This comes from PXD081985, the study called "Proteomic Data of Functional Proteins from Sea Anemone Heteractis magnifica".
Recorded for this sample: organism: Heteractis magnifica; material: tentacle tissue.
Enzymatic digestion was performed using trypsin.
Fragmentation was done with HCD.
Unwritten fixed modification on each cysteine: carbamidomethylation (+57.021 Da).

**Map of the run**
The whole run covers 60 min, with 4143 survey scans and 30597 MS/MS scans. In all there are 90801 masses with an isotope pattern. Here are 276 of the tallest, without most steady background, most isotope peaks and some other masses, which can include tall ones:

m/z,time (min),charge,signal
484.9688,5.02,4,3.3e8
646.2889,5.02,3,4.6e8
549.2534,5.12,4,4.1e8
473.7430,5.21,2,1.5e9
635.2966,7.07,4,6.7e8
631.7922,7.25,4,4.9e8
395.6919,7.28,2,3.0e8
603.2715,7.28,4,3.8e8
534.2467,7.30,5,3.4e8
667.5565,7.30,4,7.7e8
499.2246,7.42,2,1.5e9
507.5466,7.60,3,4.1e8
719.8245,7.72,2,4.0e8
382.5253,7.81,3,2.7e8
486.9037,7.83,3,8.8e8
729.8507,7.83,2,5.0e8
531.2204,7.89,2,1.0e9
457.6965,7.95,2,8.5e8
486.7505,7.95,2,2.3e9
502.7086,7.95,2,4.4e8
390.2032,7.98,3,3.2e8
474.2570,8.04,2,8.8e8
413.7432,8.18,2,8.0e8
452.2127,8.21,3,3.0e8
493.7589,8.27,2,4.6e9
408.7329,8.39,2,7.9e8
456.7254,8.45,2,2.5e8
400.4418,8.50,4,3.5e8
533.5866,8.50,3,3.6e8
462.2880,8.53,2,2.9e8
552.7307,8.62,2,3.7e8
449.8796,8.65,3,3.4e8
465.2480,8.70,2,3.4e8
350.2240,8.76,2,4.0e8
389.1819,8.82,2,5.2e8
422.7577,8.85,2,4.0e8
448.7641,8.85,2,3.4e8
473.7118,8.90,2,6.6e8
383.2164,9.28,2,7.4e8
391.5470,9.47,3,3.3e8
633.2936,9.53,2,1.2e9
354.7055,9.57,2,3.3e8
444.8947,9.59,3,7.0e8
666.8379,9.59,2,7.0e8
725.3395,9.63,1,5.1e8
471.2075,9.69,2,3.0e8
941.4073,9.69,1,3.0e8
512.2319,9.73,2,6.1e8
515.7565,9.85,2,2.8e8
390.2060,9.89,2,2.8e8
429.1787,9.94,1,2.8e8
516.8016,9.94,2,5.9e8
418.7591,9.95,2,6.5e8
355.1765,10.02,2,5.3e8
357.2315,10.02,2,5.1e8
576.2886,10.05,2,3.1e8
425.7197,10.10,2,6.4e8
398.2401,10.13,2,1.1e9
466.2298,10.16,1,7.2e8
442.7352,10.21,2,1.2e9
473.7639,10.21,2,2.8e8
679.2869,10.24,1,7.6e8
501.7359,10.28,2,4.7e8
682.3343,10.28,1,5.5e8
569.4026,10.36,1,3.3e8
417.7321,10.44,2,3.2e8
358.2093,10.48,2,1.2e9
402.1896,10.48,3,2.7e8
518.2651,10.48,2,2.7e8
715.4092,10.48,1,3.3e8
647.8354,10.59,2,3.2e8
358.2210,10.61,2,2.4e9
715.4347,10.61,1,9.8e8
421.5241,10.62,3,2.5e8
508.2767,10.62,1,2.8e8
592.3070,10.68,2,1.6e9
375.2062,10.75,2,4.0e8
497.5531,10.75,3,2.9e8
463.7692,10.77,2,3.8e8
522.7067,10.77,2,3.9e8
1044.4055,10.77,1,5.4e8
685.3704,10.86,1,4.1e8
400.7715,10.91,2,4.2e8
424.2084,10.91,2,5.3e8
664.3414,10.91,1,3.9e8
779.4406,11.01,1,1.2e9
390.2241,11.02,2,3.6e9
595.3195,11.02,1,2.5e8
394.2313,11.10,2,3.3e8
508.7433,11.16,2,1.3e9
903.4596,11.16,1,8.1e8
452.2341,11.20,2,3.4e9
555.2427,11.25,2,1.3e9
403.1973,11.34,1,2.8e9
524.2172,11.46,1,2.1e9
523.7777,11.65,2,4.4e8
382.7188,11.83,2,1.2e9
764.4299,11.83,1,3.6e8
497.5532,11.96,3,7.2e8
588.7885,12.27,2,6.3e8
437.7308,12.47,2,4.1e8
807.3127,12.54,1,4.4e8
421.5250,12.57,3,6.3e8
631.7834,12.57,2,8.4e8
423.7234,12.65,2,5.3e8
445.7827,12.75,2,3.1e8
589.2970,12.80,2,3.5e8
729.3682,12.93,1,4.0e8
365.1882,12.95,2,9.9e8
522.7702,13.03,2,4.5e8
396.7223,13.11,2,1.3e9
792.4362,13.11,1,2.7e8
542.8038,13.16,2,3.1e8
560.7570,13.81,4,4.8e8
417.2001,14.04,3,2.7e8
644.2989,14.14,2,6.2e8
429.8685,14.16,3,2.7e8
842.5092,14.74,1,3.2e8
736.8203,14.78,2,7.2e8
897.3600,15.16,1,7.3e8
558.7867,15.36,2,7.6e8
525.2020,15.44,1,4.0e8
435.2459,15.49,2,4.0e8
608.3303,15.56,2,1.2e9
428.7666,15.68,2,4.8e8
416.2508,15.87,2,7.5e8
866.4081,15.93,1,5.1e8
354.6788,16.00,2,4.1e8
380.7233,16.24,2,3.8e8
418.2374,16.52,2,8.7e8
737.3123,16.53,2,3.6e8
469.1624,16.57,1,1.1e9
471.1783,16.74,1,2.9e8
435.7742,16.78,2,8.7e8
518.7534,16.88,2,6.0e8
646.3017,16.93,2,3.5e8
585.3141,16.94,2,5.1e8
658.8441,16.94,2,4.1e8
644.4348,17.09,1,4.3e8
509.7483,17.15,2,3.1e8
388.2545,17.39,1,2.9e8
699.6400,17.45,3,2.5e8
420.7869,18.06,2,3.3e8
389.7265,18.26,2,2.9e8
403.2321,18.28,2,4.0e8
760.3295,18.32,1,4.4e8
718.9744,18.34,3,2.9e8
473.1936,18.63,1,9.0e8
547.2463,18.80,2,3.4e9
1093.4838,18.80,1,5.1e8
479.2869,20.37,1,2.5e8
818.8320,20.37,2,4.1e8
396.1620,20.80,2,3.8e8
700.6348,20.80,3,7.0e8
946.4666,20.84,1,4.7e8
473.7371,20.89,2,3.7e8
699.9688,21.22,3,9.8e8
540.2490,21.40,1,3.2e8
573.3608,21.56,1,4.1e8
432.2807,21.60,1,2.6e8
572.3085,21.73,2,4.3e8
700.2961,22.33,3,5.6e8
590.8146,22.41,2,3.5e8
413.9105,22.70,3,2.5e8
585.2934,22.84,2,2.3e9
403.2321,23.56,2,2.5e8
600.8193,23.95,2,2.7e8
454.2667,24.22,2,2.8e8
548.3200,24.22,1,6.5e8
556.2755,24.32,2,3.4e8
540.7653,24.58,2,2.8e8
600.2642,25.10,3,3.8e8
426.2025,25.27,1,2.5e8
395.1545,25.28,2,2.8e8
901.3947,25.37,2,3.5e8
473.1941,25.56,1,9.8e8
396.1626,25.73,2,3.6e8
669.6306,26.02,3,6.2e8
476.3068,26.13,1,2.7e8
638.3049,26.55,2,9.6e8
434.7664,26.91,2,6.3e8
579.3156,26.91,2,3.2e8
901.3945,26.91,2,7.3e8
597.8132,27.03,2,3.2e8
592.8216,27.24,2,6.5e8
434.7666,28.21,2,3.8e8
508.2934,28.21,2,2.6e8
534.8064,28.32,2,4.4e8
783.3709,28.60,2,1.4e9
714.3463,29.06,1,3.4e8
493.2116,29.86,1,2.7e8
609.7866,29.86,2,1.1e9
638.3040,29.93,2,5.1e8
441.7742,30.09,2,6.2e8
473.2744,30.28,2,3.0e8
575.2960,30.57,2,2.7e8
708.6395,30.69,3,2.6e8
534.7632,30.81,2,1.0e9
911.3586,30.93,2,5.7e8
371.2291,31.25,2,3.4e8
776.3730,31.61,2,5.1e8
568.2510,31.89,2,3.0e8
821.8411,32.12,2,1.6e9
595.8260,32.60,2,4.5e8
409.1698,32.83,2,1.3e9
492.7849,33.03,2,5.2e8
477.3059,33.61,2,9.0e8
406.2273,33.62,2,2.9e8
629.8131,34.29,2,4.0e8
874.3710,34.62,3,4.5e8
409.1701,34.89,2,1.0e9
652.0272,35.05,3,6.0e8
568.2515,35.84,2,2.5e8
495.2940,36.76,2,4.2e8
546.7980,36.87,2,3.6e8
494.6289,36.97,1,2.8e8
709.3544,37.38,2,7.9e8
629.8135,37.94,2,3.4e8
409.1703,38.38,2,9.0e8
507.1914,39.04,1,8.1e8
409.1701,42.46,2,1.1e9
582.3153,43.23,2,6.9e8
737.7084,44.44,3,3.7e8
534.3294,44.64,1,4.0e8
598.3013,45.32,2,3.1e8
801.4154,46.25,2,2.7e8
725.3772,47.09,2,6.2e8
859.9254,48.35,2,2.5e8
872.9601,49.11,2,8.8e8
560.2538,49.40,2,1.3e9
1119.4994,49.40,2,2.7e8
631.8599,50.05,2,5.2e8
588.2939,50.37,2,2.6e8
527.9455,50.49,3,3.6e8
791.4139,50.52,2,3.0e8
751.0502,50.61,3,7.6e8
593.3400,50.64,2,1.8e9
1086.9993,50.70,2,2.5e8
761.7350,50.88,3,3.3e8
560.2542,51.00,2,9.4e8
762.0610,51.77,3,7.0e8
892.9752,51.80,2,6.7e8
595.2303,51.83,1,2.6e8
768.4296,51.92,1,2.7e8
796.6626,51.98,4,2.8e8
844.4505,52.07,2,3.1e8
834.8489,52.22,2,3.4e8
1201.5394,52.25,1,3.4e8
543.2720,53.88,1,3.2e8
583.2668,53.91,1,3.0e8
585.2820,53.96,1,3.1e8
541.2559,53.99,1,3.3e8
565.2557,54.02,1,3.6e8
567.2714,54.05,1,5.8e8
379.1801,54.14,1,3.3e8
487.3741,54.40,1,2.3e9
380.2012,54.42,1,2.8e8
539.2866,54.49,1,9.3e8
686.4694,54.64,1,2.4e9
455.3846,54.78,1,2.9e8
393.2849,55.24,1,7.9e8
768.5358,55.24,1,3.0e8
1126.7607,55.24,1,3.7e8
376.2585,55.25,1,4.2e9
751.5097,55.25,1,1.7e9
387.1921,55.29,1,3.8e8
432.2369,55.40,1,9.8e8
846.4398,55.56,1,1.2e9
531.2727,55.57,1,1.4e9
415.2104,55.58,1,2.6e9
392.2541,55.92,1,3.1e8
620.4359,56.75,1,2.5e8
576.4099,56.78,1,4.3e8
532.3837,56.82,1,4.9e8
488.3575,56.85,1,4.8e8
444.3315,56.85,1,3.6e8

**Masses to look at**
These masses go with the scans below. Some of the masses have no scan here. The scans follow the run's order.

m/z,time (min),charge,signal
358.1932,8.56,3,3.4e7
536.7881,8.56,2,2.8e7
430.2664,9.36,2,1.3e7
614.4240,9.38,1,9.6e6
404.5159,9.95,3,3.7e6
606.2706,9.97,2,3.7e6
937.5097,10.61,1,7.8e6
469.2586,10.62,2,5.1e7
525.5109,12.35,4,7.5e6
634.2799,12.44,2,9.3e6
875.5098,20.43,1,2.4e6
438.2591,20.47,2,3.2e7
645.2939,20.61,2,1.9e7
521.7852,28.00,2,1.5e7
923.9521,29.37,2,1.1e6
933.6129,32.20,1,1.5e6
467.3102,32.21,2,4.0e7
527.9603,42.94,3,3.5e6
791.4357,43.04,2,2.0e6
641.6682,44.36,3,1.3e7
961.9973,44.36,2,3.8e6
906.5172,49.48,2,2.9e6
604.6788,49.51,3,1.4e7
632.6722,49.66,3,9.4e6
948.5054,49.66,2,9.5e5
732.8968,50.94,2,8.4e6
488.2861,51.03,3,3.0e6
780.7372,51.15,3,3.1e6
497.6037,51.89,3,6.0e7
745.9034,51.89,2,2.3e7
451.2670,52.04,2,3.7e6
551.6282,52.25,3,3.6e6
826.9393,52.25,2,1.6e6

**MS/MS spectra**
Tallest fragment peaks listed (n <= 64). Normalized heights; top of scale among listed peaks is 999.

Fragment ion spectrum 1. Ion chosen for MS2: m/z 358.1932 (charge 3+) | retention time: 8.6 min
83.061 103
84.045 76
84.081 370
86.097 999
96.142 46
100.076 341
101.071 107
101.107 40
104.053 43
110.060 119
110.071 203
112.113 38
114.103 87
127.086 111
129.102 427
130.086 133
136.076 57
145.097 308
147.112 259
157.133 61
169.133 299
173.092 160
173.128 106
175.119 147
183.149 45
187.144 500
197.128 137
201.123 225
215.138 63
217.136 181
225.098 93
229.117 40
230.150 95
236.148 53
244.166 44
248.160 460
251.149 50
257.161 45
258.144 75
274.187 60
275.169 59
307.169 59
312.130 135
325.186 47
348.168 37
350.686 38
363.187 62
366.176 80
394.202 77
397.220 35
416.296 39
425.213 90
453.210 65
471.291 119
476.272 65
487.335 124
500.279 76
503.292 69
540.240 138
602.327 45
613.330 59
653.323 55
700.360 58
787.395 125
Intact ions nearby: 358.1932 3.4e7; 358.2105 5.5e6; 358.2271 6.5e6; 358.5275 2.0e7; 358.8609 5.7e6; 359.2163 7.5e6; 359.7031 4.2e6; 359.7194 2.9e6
Rank 1: ATLSSHIDTK, 0.99
Assigned peaks: {"L/I immonium": 86.10, "y2": 248.16, "y1-H2O": 129.10, "K-NH3 immonium": 84.08, "a2": 145.10, "y1": 147.11, "H immonium": 110.07, "b2": 173.09, "int SSH": 312.13, "y1-NH3": 130.09, "y7": 787.40, "y2-H2O": 230.15, "int LSSH": 425.21, "int HID": 366.18, "y7^2": 394.20, "int SHID": 453.21, "y4": 476.27, "y3": 363.19, "y5": 613.33, "y5^2": 307.17, "y6": 700.36, "K immonium": 101.11, "y6^2": 350.69}

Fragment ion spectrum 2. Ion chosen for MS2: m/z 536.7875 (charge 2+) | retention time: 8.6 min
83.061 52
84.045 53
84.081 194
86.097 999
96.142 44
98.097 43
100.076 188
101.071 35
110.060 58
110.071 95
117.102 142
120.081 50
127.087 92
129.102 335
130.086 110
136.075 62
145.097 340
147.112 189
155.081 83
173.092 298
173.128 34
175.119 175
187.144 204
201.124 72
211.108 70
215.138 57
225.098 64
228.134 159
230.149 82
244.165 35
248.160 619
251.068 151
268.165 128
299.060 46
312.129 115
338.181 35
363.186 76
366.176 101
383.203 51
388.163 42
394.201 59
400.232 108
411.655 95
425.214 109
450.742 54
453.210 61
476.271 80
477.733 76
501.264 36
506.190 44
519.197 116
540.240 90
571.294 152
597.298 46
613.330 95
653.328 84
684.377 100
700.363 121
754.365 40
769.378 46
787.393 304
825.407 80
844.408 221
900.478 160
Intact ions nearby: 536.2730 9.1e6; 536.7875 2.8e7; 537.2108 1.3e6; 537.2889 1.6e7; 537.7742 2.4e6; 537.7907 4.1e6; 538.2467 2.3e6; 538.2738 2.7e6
Same neutral mass as scan 1, at another charge and at about the same time. Recurring here: scan 1's y1, y2, y3, y4, y5, y6, y7 and y7^2.
Rank 1: ATLSSHIDTK, 0.99
Assigned peaks: {"L/I immonium": 86.10, "y2": 248.16, "a2": 145.10, "y1-H2O": 129.10, "y7": 787.39, "b2": 173.09, "int TL-CO": 187.14, "K-NH3 immonium": 84.08, "y1": 147.11, "y8": 900.48, "b3-H2O": 268.17, "y6": 700.36, "int SSH": 312.13, "y1-NH3": 130.09, "int LSSH": 425.21, "int HID": 366.18, "H immonium": 110.07, "y5": 613.33, "b2-H2O": 155.08, "y2-H2O": 230.15, "b8": 825.41, "y4": 476.27, "y3": 363.19, "int LS": 201.12, "int SH": 225.10, "int SHID": 453.21, "y7^2": 394.20, "int TL": 215.14, "y8^2": 450.74, "y7-H2O": 769.38, "b6": 597.30, "y9^2": 501.26, "int SHI": 338.18, "int LS-CO": 173.13}

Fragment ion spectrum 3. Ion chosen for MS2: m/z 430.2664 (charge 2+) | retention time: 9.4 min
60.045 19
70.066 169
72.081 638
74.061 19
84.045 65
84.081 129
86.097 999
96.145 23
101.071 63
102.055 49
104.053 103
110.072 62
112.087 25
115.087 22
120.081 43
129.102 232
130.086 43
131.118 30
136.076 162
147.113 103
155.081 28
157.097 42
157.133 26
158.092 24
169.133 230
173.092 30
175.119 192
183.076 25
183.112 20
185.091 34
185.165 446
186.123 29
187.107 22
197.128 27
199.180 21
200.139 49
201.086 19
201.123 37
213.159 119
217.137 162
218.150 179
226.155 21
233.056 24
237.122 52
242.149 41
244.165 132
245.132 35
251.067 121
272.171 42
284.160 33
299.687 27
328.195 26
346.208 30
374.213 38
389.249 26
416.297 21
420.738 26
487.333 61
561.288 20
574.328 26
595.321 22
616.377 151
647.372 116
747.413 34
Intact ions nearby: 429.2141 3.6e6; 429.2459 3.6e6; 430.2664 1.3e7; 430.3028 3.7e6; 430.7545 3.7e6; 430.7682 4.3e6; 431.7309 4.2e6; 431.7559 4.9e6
Rank 1: VISTLQAK, 0.85
Assigned peaks: {"L/I immonium": 86.10, "V immonium": 72.08, "a2": 185.17, "y1-H2O": 129.10, "y2": 218.15, "K-NH3 immonium": 84.08, "b2": 213.16, "y6": 647.37, "y1": 147.11, "Q-NH3 immonium": 84.05, "Q immonium": 101.07, "y2-H2O": 200.14, "y1-NH3": 130.09, "int LQ": 242.15, "y2-NH3": 201.12, "y3": 346.21, "y3-H2O": 328.20, "S immonium": 60.05, "T immonium": 74.06}

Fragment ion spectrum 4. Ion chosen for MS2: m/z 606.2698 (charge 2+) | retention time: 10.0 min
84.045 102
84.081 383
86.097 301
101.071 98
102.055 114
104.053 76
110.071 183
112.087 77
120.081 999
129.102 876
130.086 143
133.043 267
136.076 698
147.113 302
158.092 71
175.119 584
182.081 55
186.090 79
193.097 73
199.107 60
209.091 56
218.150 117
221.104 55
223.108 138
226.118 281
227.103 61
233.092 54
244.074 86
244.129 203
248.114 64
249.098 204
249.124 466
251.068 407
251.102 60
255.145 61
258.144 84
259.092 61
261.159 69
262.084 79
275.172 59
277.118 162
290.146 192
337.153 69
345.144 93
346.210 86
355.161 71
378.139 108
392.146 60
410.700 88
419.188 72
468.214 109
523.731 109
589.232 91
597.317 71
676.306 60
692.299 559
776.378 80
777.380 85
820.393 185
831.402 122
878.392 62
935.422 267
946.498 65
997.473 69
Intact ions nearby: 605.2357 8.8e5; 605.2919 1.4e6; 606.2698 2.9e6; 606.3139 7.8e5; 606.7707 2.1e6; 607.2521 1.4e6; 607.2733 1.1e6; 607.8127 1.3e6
Rank 1: FEDKSWEDR, 0.98
Assigned peaks: {"F immonium": 120.08, "y1": 175.12, "y5": 692.30, "a2": 249.12, "K-NH3 immonium": 84.08, "y7": 935.42, "y2": 290.15, "y6": 820.39, "b2": 277.12, "E immonium": 102.06, "y8-H2O^2": 523.73, "y7^2": 468.21, "E-H2O immonium": 84.05, "y6^2": 410.70, "R-NH3 immonium": 112.09, "y3": 419.19, "y1-NH3": 158.09, "b3": 392.15}

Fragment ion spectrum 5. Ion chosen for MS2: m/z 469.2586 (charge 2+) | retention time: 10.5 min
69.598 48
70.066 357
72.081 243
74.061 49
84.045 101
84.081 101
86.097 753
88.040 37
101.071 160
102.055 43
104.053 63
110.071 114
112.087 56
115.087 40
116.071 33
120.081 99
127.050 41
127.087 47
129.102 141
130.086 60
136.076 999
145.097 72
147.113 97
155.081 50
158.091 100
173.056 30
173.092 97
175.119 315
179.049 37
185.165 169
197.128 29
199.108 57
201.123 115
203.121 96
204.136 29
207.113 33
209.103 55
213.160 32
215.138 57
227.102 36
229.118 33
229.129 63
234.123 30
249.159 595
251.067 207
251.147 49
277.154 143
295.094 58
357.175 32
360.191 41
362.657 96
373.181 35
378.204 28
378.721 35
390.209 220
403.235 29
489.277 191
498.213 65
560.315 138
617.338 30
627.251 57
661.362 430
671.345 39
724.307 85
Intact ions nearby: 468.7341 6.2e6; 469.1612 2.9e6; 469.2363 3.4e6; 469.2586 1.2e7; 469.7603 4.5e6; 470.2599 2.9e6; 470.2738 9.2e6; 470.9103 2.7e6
Rank 1: YLTAVGTGR, 0.98
Assigned peaks: {"Y immonium": 136.08, "L/I immonium": 86.10, "a2": 249.16, "y7": 661.36, "y1": 175.12, "V immonium": 72.08, "y4": 390.21, "y5": 489.28, "b2": 277.15, "y6": 560.32, "y1-NH3": 158.09, "int TA": 173.09, "int TA-CO": 145.10, "int LT": 215.14, "R-NH3 immonium": 112.09, "int TA-H2O": 155.08, "T immonium": 74.06, "b3-H2O": 360.19, "y8-H2O^2": 378.72, "y4-NH3": 373.18, "int LT-H2O": 197.13, "b3": 378.20}

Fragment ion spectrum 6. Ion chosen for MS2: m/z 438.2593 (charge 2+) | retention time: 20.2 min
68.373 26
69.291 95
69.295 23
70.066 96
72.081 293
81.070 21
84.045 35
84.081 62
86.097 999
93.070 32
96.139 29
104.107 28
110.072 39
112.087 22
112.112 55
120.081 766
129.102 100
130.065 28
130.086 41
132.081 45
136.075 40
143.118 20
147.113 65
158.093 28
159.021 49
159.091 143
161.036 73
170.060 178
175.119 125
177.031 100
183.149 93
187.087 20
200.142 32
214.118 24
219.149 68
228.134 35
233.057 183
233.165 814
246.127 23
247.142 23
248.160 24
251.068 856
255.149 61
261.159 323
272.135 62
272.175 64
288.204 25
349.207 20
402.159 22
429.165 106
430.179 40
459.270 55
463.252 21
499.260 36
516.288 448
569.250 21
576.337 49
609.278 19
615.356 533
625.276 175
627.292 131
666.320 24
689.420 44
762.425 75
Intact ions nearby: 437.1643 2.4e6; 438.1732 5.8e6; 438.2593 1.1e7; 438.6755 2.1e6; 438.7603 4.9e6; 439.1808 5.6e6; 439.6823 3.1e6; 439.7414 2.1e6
Rank 1: LFVGGLNR, 0.98
Assigned peaks: {"L/I immonium": 86.10, "a2": 233.17, "F immonium": 120.08, "y6": 615.36, "y5": 516.29, "b2": 261.16, "V immonium": 72.08, "y1": 175.12, "y7": 762.43, "int FV-CO": 219.15, "y2-NH3": 272.14, "y4": 459.27, "y5-NH3": 499.26, "int LN": 228.13, "y1-NH3": 158.09, "int VGG": 214.12, "int FV": 247.14, "R-NH3 immonium": 112.09}

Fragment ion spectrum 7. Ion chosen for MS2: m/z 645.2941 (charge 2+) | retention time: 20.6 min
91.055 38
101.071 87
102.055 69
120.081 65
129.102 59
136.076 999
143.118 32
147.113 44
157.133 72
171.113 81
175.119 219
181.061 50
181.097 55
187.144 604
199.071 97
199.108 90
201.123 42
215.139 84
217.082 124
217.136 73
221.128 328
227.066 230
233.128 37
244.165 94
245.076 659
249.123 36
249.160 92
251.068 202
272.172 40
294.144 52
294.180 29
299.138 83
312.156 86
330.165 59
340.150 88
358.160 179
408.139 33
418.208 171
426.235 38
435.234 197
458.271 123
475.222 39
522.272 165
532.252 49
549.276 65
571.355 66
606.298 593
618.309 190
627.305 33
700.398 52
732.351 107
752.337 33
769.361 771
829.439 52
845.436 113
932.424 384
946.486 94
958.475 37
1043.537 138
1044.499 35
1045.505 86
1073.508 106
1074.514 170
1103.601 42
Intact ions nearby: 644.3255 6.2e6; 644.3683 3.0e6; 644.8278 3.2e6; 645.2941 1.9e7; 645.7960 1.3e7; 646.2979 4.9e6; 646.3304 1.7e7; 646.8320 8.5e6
Rank 1: EDLYYGNPYR, 0.99
Assigned peaks: {"Y immonium": 136.08, "y6": 769.36, "b2": 245.08, "y5": 606.30, "y7": 932.42, "b2-H2O": 227.07, "y1": 175.12, "y3": 435.23, "b3": 358.16, "y3-NH3": 418.21, "a2": 217.08, "b3-H2O": 340.15, "y8": 1045.51, "a1": 102.06, "y4": 549.28, "a3": 330.17, "y4-NH3": 532.25, "y6-NH3": 752.34}

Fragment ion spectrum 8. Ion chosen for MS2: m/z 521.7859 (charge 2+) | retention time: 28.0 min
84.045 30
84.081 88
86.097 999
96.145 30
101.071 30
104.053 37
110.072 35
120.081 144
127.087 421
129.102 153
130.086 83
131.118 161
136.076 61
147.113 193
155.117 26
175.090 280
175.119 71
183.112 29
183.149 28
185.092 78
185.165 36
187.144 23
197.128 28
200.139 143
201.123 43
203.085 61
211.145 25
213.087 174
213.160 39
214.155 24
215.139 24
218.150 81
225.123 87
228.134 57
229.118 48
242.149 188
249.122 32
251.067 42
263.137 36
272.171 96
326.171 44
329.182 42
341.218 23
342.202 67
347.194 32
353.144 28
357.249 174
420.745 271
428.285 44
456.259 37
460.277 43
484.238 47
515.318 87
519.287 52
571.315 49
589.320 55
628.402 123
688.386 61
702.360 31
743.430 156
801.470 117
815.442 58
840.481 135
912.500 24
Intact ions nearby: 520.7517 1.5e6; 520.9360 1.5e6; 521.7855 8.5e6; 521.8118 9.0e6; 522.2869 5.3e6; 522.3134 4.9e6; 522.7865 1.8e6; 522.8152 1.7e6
Rank 1: AMPDLSAPIK, 0.99
Assigned peaks: {"L/I immonium": 86.10, "a2": 175.09, "y8^2": 420.75, "y1": 147.11, "int PD": 213.09, "y3": 357.25, "y7": 743.43, "y1-H2O": 129.10, "y8": 840.48, "y6": 628.40, "K-NH3 immonium": 84.08, "y5": 515.32, "y1-NH3": 130.09, "int PD-CO": 185.09, "b2": 203.09, "int DL": 229.12, "int PDLSA": 484.24, "int PDL": 326.17, "y4": 428.29, "int LS": 201.12, "M immonium": 104.05, "int LS-H2O": 183.11, "int PI-CO": 183.15, "int PI": 211.15}

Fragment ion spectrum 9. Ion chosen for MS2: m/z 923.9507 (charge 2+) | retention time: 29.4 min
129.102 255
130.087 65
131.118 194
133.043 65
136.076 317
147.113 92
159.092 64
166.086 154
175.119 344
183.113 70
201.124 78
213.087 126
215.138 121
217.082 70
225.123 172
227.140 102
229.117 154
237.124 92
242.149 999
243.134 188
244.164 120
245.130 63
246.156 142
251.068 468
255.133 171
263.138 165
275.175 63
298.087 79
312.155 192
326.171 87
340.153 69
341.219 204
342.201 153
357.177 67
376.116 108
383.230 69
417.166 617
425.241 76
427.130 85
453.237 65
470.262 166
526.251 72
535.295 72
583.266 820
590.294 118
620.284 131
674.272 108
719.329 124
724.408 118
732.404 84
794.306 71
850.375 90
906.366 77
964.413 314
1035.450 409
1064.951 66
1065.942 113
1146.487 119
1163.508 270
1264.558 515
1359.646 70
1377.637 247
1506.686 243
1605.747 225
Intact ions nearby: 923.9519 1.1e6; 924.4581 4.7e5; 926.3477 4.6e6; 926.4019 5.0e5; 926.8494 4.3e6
Rank 1: not identified

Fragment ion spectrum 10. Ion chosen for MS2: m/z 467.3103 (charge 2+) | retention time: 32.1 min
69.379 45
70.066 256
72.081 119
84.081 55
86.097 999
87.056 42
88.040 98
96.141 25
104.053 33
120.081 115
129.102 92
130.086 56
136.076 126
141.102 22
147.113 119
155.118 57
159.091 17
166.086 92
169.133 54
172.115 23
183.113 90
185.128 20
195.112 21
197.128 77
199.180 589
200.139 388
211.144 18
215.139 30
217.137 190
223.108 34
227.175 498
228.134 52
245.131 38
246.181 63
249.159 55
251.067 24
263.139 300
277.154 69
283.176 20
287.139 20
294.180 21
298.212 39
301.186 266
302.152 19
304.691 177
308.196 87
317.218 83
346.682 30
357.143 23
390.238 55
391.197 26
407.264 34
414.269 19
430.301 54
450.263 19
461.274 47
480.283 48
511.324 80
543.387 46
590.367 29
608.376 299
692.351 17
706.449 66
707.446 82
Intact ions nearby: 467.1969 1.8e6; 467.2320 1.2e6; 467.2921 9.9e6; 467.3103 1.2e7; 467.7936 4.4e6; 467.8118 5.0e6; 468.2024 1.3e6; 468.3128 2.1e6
Rank 1: IIVPPLPGK, 0.99
Assigned peaks: {"L/I immonium": 86.10, "a2": 199.18, "b2": 227.18, "y6": 608.38, "y3": 301.19, "P immonium": 70.07, "y6^2": 304.69, "y1": 147.11, "V immonium": 72.08, "y1-H2O": 129.10, "int PPL": 308.20, "y7": 707.45, "y5": 511.32, "int VP": 197.13, "y1-NH3": 130.09, "K-NH3 immonium": 84.08, "int VP-CO": 169.13, "int IVPP": 407.26, "int VPP": 294.18, "int PP": 195.11, "y3-H2O": 283.18, "y4": 414.27, "int PL": 211.14}

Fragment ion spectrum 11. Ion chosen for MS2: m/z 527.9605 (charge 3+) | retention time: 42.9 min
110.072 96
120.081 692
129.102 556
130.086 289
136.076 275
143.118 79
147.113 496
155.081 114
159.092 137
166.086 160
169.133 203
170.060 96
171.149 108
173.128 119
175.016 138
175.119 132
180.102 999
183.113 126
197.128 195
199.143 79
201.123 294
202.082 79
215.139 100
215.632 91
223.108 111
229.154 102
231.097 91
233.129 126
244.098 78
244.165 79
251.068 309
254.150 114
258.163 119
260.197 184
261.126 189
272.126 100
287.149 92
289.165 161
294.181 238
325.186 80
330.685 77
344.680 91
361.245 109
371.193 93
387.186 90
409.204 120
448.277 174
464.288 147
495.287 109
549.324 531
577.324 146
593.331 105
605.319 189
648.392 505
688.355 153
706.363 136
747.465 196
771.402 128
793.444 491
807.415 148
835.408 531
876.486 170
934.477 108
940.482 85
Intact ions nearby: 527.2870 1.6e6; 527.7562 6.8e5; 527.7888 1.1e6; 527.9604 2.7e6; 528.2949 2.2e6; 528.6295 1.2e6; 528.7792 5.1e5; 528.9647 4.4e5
Rank 1: FRGPFTEVVTSTLK, 0.99
Assigned peaks: {"F immonium": 120.08, "y1-H2O": 129.10, "b7": 835.41, "y5": 549.32, "y6": 648.39, "y1": 147.11, "y1-NH3": 130.09, "y7": 747.47, "b5": 605.32, "y2": 260.20, "y4": 448.28, "b6-H2O": 688.36, "a7": 807.42, "a5": 577.32, "b6": 706.36, "b7-H2O^2": 409.20, "y3": 361.25, "b8": 934.48, "b2-NH3": 287.15, "b6-H2O^2": 344.68}

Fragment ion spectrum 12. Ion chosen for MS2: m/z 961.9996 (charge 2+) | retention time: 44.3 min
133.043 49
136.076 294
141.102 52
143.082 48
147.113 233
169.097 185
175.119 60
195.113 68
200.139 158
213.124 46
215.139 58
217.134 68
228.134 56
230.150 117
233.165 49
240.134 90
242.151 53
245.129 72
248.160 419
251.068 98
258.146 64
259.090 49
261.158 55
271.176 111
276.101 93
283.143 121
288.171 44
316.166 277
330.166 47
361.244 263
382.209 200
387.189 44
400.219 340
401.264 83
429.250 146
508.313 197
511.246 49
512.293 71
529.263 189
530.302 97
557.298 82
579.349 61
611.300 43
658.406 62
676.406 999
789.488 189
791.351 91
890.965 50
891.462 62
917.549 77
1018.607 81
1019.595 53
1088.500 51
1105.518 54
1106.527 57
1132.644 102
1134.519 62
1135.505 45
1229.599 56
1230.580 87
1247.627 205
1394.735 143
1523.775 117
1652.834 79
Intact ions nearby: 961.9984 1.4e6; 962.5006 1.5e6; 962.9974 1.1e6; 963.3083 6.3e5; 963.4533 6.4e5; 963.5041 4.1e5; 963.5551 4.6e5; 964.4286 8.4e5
Rank 1: AAKEEFDNTQLPAFLTK, 0.99
Assigned peaks: {"y6": 676.41, "y2": 248.16, "b4": 400.22, "int PAF": 316.17, "y3": 361.24, "y1": 147.11, "b4-H2O": 382.21, "y4": 508.31, "y7": 789.49, "b5": 529.26, "int PA": 169.10, "int AK": 200.14, "int LPAF": 429.25, "y12": 1394.74, "y2-H2O": 230.15, "y13": 1523.78, "b3": 271.18, "y10": 1132.64, "b7": 791.35, "int KE-H2O": 240.13, "b11-NH3": 1230.58, "y9": 1018.61, "y14": 1652.83, "y8": 917.55, "int KE": 258.15, "y15^2 13C": 891.46, "b10": 1134.52, "y5": 579.35, "int LT": 215.14, "b11-H2O": 1229.60, "int FL": 261.16, "int QL": 242.15, "int PA-CO": 141.10, "y15^2": 890.97, "b5-H2O": 511.25, "int FL-CO": 233.17, "b2": 143.08, "int KEE": 387.19}

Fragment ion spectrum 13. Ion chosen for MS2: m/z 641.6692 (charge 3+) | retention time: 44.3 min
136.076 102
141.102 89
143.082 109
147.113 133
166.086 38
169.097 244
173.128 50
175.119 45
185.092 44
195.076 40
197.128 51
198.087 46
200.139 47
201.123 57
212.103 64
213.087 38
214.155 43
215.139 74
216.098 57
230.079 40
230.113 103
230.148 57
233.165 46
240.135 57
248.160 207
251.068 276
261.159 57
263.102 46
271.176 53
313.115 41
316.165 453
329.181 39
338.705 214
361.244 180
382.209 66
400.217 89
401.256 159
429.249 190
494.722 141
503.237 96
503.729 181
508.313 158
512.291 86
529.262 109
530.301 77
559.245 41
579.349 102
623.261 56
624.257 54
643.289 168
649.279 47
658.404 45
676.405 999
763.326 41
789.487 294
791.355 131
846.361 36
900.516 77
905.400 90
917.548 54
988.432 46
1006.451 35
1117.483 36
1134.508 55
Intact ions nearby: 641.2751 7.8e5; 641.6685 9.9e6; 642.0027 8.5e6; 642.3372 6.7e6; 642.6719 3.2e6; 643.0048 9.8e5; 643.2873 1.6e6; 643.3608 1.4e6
The same neutral mass as scan 12, in a different charge state and at about the same time. Recurring here: scan 12's y1, y2, y3, y4, y5, y6, y7 and y8.
Rank 1: AAKEEFDNTQLPAFLTK, 0.99
Assigned peaks: {"y6": 676.41, "int PAF": 316.17, "y7": 789.49, "int PA": 169.10, "y6^2": 338.71, "y2": 248.16, "int LPAF": 429.25, "b9^2": 503.73, "y3": 361.24, "y4": 508.31, "b9-H2O^2": 494.72, "y1": 147.11, "b7": 791.36, "b5": 529.26, "b2": 143.08, "int TQ": 230.11, "y5": 579.35, "b8": 905.40, "b4": 400.22, "int PA-CO": 141.10, "int PAFLT": 530.30, "y8-NH3": 900.52, "int LT": 215.14, "b4-H2O": 382.21, "int TQ-H2O": 212.10, "int FL": 261.16, "y2-H2O": 230.15, "int NT": 216.10, "b10": 1134.51, "y8": 917.55, "b3": 271.18, "int LT-H2O": 197.13, "int AK": 200.14, "int FL-CO": 233.17, "int NT-H2O": 198.09, "int FD": 263.10, "b9-H2O": 988.43, "b10-NH3^2": 559.25, "int DN": 230.08, "int AKE": 329.18, "b10-NH3": 1117.48, "b9": 1006.45}

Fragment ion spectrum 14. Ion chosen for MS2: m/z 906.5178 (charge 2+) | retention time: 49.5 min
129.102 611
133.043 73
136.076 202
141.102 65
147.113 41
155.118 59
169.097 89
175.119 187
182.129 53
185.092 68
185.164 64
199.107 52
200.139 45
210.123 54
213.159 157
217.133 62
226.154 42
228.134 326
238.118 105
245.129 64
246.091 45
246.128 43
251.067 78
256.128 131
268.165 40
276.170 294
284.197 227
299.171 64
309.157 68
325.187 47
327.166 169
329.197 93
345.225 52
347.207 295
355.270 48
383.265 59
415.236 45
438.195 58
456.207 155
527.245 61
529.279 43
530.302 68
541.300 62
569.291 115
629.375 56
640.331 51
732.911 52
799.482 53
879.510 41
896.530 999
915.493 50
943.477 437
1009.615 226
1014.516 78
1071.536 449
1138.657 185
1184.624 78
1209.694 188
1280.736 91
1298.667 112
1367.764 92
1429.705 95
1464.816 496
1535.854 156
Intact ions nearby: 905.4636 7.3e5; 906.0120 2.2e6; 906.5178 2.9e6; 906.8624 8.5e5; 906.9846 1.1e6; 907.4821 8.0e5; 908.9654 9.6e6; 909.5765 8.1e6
Rank 1: FKAPSAAELPGLVQNIR as its M+1 isotope, 0.99
Assigned peaks: {"y8": 896.53, "y14": 1464.82, "int VQ": 228.13, "b3": 347.21, "b2": 276.17, "y9": 1009.62, "y11": 1209.69, "y1": 175.12, "y10": 1138.66, "int APSA": 327.17, "int LV": 213.16, "y15": 1535.85, "int PSAAE": 456.21, "int APS": 256.13, "int PSAAEL": 569.29, "int APS-H2O": 238.12, "b3-H2O": 329.20, "y13": 1367.76, "y12": 1280.74, "int AP": 169.10, "int PS": 185.09, "y4": 530.30, "int AP-CO": 141.10, "int LV-CO": 185.16, "y5": 629.38, "y7": 799.48, "y14^2": 732.91, "b9": 915.49, "int KA": 200.14, "y8-NH3": 879.51, "int LPG": 268.17}

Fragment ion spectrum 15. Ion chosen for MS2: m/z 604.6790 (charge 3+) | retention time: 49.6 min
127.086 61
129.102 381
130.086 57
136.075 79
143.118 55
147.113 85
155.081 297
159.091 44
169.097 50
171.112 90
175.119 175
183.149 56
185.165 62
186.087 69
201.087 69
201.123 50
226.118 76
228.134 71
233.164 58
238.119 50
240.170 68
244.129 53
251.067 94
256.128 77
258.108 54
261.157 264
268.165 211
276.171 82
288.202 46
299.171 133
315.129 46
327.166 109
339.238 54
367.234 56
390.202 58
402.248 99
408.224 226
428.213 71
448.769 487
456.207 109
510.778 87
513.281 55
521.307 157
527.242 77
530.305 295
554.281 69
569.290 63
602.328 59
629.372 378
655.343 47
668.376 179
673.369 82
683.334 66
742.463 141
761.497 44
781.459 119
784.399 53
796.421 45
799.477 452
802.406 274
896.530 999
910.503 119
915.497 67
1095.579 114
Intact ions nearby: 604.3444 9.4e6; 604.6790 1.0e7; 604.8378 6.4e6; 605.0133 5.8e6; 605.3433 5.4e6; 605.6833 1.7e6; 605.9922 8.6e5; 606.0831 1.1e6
Rank 1: FKAPSAAELPGLVQNIR as its M+1 isotope, 0.99
Assigned peaks: {"y8": 896.53, "y8^2": 448.77, "y7": 799.48, "y5": 629.37, "int PG": 155.08, "y4": 530.31, "b8": 802.41, "int LPG": 268.17, "y1": 175.12, "y6": 742.46, "int APSA": 327.17, "int PSAAE": 456.21, "y3": 402.25, "int GL": 171.11, "b7": 673.37, "b2": 276.17, "int APS": 256.13, "int VQ": 228.13, "int AE": 201.09, "b9": 915.50, "int PSAAEL": 569.29, "int PG-CO": 127.09, "b6": 602.33, "int PGLV": 367.23, "int GL-CO": 143.12, "b5-H2O": 513.28, "b8-H2O": 784.40, "int APS-H2O": 238.12, "int AP": 169.10, "y2": 288.20}

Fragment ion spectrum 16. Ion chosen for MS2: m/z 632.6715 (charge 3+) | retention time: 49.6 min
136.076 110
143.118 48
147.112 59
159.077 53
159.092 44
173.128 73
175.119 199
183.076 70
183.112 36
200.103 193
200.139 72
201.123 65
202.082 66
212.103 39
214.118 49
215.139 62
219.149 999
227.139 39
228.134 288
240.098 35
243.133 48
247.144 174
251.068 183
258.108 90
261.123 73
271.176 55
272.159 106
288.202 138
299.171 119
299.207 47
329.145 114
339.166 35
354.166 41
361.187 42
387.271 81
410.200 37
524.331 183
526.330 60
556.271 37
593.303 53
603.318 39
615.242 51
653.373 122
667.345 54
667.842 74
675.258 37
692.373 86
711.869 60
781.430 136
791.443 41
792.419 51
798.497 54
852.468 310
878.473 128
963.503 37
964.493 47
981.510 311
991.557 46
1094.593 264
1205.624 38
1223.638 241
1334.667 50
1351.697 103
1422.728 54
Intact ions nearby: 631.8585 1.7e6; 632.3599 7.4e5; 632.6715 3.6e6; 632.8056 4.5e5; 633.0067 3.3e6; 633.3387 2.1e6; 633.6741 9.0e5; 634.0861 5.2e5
Rank 1: FVGGIAQELEAQEHVLR, 0.99
Assigned peaks: {"a2": 219.15, "y8": 981.51, "y7": 852.47, "int GGI": 228.13, "y9": 1094.59, "y10": 1223.64, "y1": 175.12, "int AQ": 200.10, "y4": 524.33, "b2": 247.14, "y2": 288.20, "y6": 781.43, "y5": 653.37, "int GGIA": 299.17, "int AQE": 329.15, "y11": 1351.70, "int QE": 258.11, "y3": 387.27, "y11-NH3^2": 667.84, "int EL-CO": 215.14, "y12^2": 711.87, "y2-NH3": 271.18, "y12": 1422.73, "y11-H2O^2": 667.35, "y11-NH3": 1334.67, "int VGG": 214.12, "int EL": 243.13, "y8-NH3": 964.49, "b4": 361.19, "y10-H2O^2": 603.32, "y10-H2O": 1205.62, "y8-H2O": 963.50, "int QE-H2O": 240.10}

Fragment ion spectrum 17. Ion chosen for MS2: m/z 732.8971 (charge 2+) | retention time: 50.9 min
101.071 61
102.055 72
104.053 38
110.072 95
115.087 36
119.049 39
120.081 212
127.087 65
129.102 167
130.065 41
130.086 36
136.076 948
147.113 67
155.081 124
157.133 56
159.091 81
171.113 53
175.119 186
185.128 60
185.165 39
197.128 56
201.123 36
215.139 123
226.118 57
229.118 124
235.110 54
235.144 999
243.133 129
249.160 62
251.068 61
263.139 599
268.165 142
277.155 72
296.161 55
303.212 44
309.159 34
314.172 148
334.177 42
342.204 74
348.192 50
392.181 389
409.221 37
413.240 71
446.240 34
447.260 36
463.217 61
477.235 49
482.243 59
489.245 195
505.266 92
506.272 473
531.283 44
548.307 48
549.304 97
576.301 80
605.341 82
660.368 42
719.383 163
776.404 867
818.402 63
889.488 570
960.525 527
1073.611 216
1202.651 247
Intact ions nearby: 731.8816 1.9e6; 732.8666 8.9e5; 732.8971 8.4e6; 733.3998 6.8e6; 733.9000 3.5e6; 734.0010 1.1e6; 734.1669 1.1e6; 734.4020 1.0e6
Rank 1: YVELAIGNVPSFR, 0.99
Assigned peaks: {"a2": 235.14, "Y immonium": 136.08, "y7": 776.40, "b2": 263.14, "y8": 889.49, "y9": 960.53, "y4": 506.27, "b3": 392.18, "y11": 1202.65, "y10": 1073.61, "F immonium": 120.08, "y4-NH3": 489.25, "y1": 175.12, "y6": 719.38, "int ELA": 314.17, "int EL": 243.13, "int VE": 229.12, "int EL-CO": 215.14, "b4": 505.27, "y5": 605.34, "b5": 576.30, "int VEL": 342.20, "E immonium": 102.06, "int VELA": 413.24, "int LA": 185.13, "int LA-CO": 157.13, "int VP": 197.13, "int ELA-H2O": 296.16, "int SF": 235.11, "int IG": 171.11, "a5": 548.31, "y3": 409.22, "int VE-CO": 201.12}

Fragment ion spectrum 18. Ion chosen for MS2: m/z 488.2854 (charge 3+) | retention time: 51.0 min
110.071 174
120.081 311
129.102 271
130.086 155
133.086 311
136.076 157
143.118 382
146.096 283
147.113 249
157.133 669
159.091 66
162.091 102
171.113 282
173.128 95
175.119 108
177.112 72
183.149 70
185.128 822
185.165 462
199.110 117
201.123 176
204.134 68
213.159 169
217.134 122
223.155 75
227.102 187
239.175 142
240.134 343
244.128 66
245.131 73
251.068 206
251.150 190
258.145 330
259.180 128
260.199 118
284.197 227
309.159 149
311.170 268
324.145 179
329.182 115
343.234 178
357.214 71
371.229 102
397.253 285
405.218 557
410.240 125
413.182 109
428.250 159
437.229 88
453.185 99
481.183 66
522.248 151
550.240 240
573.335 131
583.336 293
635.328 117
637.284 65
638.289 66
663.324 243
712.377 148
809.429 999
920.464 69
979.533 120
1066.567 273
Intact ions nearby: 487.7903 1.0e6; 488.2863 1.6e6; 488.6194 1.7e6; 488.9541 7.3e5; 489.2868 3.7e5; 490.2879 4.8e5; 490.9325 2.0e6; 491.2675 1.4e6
Rank 1: IAVLSGIPEWHLK, 0.99
Assigned peaks: {"y6": 809.43, "b2": 185.13, "a2": 157.13, "y6^2": 405.22, "int LSG-H2O": 240.13, "int LSG": 258.15, "y4": 583.34, "y3": 397.25, "y9": 1066.57, "y1-H2O": 129.10, "y1": 147.11, "int PEWHL": 663.32, "int PEWH": 550.24, "b3": 284.20, "H immonium": 110.07, "y1-NH3": 130.09, "y5": 712.38, "y8": 979.53, "y2": 260.20, "int PEW": 413.18, "int AVLS": 371.23, "int EWH": 453.19, "int WHL": 437.23, "int VLSG": 357.21, "W immonium": 159.09}

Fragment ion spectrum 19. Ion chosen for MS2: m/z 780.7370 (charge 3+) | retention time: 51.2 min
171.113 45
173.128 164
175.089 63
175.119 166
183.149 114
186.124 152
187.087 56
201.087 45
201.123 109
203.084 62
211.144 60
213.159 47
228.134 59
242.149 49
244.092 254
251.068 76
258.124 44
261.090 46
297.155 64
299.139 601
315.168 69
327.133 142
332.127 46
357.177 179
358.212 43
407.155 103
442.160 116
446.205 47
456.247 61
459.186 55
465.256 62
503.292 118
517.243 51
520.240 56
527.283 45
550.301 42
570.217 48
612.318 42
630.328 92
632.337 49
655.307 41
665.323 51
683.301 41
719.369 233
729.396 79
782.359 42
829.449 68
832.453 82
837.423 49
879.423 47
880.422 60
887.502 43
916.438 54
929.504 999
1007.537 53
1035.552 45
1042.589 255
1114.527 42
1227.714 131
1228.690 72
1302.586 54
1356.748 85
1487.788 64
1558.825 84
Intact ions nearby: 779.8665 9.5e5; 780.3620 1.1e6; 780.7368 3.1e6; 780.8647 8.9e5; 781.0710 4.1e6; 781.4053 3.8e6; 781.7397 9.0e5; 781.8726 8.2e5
Rank 1: no peptide assigned

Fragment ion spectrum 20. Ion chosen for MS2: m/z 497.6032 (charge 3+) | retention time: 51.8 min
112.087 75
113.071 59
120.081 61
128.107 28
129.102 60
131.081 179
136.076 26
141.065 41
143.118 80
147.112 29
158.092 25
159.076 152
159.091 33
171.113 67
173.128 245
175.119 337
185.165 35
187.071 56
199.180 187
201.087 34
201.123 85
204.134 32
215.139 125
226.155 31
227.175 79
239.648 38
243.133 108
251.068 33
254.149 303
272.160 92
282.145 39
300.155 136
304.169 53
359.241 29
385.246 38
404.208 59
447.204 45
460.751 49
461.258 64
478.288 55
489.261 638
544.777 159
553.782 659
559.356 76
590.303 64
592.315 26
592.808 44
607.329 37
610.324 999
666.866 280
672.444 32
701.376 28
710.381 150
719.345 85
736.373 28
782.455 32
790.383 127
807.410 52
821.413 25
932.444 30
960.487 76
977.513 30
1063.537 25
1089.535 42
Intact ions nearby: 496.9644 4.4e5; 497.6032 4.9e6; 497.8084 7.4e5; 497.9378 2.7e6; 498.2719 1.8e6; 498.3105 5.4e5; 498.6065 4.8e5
Rank 1: ASILEGLAEEFRR, 0.99
Assigned peaks: {"y10^2": 610.32, "y9^2": 553.78, "y8^2": 489.26, "y1": 175.12, "b3-H2O": 254.15, "y11^2": 666.87, "int SI-CO": 173.13, "int IL-CO": 199.18, "a2": 131.08, "y9-H2O^2": 544.78, "b2": 159.08, "y12^2": 710.38, "int LEG": 300.16, "y6-NH3": 790.38, "int LE-CO": 215.14, "int LE": 243.13, "b3": 272.16, "y5-NH3": 719.35, "int SI": 201.12, "int GL-CO": 143.12, "int IL": 227.18, "y8-NH3": 960.49, "R-NH3 immonium": 112.09, "int GL": 171.11, "y4-NH3": 590.30, "y3-NH3": 461.26, "F immonium": 120.08, "y6^2": 404.21, "int EG": 187.07, "y3": 478.29, "y4^2": 304.17, "y6": 807.41, "y7^2": 460.75, "y9-NH3": 1089.54, "b2-H2O": 141.07, "int LEG-H2O": 282.15, "y3^2": 239.65, "b4": 385.25, "y4": 607.33, "int AE": 201.09, "y8": 977.51, "y12-H2O^2": 701.38, "y5": 736.37, "y1-NH3": 158.09}

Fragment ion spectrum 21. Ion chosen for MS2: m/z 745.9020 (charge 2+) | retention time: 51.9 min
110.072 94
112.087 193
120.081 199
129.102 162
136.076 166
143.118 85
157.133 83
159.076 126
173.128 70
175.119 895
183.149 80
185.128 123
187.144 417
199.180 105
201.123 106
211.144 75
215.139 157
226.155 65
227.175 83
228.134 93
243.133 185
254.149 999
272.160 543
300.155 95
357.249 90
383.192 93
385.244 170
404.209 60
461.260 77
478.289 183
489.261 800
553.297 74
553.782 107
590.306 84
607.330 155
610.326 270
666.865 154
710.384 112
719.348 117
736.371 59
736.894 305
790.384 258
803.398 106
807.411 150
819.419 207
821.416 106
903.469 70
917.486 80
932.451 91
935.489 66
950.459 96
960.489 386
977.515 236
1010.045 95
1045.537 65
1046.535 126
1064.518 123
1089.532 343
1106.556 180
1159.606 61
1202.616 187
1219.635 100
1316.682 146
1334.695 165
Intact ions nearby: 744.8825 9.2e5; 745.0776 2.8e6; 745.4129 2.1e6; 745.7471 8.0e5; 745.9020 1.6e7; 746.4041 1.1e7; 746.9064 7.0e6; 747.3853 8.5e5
The same neutral mass as scan 20, at another charge and at about the same time. The peaks in common include scan 20's y6, y6^2, y8, y8^2, y9^2, y10^2, y11^2 and y12^2.
Rank 1: ASILEGLAEEFRR, 0.99
Assigned peaks: {"b3-H2O": 254.15, "y1": 175.12, "y8^2": 489.26, "b3": 272.16, "y8-NH3": 960.49, "y9-NH3": 1089.53, "prec-H2O^2": 736.89, "y10^2": 610.33, "y6-NH3": 790.38, "y8": 977.52, "F immonium": 120.08, "R-NH3 immonium": 112.09, "y10-NH3": 1202.62, "int LE": 243.13, "y3": 478.29, "y9": 1106.56, "b4": 385.24, "int LE-CO": 215.14, "y4": 607.33, "y11^2": 666.87, "y6": 807.41, "b12": 1316.68, "b2": 159.08, "int LA": 185.13, "y5-NH3": 719.35, "y12^2": 710.38, "y9^2": 553.78, "int SI": 201.12, "int IL-CO": 199.18, "y10": 1219.64, "int LEG": 300.16, "a4": 357.25, "y4-NH3": 590.31, "int LA-CO": 157.13, "int IL": 227.18, "y3-NH3": 461.26, "b6-H2O": 553.30, "y7-NH3": 903.47, "int SI-CO": 173.13, "y6^2": 404.21, "y5": 736.37}

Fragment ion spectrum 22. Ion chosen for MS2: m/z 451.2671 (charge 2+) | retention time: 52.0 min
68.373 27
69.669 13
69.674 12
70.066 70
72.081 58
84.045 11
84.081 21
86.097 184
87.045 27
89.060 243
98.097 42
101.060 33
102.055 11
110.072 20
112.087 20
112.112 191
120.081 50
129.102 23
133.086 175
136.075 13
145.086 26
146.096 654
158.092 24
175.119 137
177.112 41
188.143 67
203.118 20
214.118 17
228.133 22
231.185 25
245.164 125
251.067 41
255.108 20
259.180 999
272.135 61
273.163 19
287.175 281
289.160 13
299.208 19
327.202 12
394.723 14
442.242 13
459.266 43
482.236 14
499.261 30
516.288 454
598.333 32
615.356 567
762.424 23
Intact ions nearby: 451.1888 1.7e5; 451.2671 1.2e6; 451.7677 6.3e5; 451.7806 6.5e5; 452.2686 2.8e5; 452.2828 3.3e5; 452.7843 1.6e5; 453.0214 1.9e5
Compared with scan 6, this peptide measures about 26.02 Da heavier. Recurring here: that scan's y1, y4, y5, y6 and y7. Moved by the same mass: that scan's b2 to 287.18.
Rank 1: [Delta:H(2)C(2)]-LFVGGLNR, 0.85
Assigned peaks: {"a2": 259.18, "y6": 615.36, "y5": 516.29, "b2": 287.18, "a1": 112.11, "L/I immonium": 86.10, "y1": 175.12, "y2-NH3": 272.14, "V immonium": 72.08, "F immonium": 120.08, "y4": 459.27, "y6-NH3": 598.33, "y5-NH3": 499.26, "y1-NH3": 158.09, "y7": 762.42, "int LN": 228.13, "R-NH3 immonium": 112.09, "int VGG": 214.12, "y4-NH3": 442.24, "y2": 289.16, "int VGGL": 327.20}

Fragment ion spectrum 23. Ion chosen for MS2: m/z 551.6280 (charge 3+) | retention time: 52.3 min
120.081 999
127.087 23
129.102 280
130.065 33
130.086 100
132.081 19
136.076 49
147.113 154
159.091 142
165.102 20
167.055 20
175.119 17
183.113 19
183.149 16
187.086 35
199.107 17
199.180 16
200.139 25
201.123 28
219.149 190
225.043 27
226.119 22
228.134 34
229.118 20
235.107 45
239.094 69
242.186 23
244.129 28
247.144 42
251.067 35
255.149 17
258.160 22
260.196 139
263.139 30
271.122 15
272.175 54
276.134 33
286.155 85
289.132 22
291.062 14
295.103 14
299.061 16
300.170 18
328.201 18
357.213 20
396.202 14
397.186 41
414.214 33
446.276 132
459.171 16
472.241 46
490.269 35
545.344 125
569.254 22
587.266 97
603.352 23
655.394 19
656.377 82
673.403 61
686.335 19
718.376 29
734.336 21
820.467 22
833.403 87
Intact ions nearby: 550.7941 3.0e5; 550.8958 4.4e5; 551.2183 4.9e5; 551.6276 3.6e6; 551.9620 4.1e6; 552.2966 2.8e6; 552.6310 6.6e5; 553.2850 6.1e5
Rank 1: FVKDLDDFQVWLK, 0.99
Assigned peaks: {"F immonium": 120.08, "y1-H2O": 129.10, "a2": 219.15, "y1": 147.11, "W immonium": 159.09, "y2": 260.20, "y3": 446.28, "y4": 545.34, "y1-NH3": 130.09, "b7": 833.40, "int VW": 286.16, "y5-NH3": 656.38, "y5": 673.40, "int WL-CO": 272.18, "int KDLD": 472.24, "b2": 247.14, "b4": 490.27, "int QV": 228.13, "int QVW": 414.21, "int FQ": 276.13, "b6": 718.38, "int KD": 244.13, "int DL-CO": 201.12, "int QV-CO": 200.14, "y2-H2O": 242.19, "b5": 603.35, "int VW-CO": 258.16, "y6": 820.47, "int KDL": 357.21, "int DL": 229.12, "int WL": 300.17, "int DLDD": 459.17}

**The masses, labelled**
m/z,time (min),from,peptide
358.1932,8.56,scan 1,ATLSSHIDTK
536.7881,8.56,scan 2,ATLSSHIDTK
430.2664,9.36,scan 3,VISTLQAK
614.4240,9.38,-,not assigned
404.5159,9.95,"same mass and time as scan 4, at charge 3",FEDKSWEDR
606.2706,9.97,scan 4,FEDKSWEDR
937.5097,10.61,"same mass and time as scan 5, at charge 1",YLTAVGTGR
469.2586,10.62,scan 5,YLTAVGTGR
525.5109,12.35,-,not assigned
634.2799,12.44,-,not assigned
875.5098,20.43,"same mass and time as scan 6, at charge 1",LFVGGLNR
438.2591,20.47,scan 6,LFVGGLNR
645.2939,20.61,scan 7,EDLYYGNPYR
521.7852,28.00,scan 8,AMPDLSAPIK
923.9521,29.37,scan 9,not assigned
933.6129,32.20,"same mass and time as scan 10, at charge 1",IIVPPLPGK
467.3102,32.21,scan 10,IIVPPLPGK
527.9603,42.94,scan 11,FRGPFTEVVTSTLK
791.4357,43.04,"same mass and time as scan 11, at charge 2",FRGPFTEVVTSTLK
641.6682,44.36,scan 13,AAKEEFDNTQLPAFLTK
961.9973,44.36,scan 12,AAKEEFDNTQLPAFLTK
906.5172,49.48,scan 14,FKAPSAAELPGLVQNIR as its M+1 isotope
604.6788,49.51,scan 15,FKAPSAAELPGLVQNIR as its M+1 isotope
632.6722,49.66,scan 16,FVGGIAQELEAQEHVLR
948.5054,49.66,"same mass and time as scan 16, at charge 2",FVGGIAQELEAQEHVLR
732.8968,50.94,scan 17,YVELAIGNVPSFR
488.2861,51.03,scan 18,IAVLSGIPEWHLK
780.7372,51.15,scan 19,not assigned
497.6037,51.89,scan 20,ASILEGLAEEFRR
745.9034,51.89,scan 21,ASILEGLAEEFRR
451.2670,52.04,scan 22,[Delta:H(2)C(2)]-LFVGGLNR
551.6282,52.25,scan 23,FVKDLDDFQVWLK
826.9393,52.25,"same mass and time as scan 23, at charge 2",FVKDLDDFQVWLK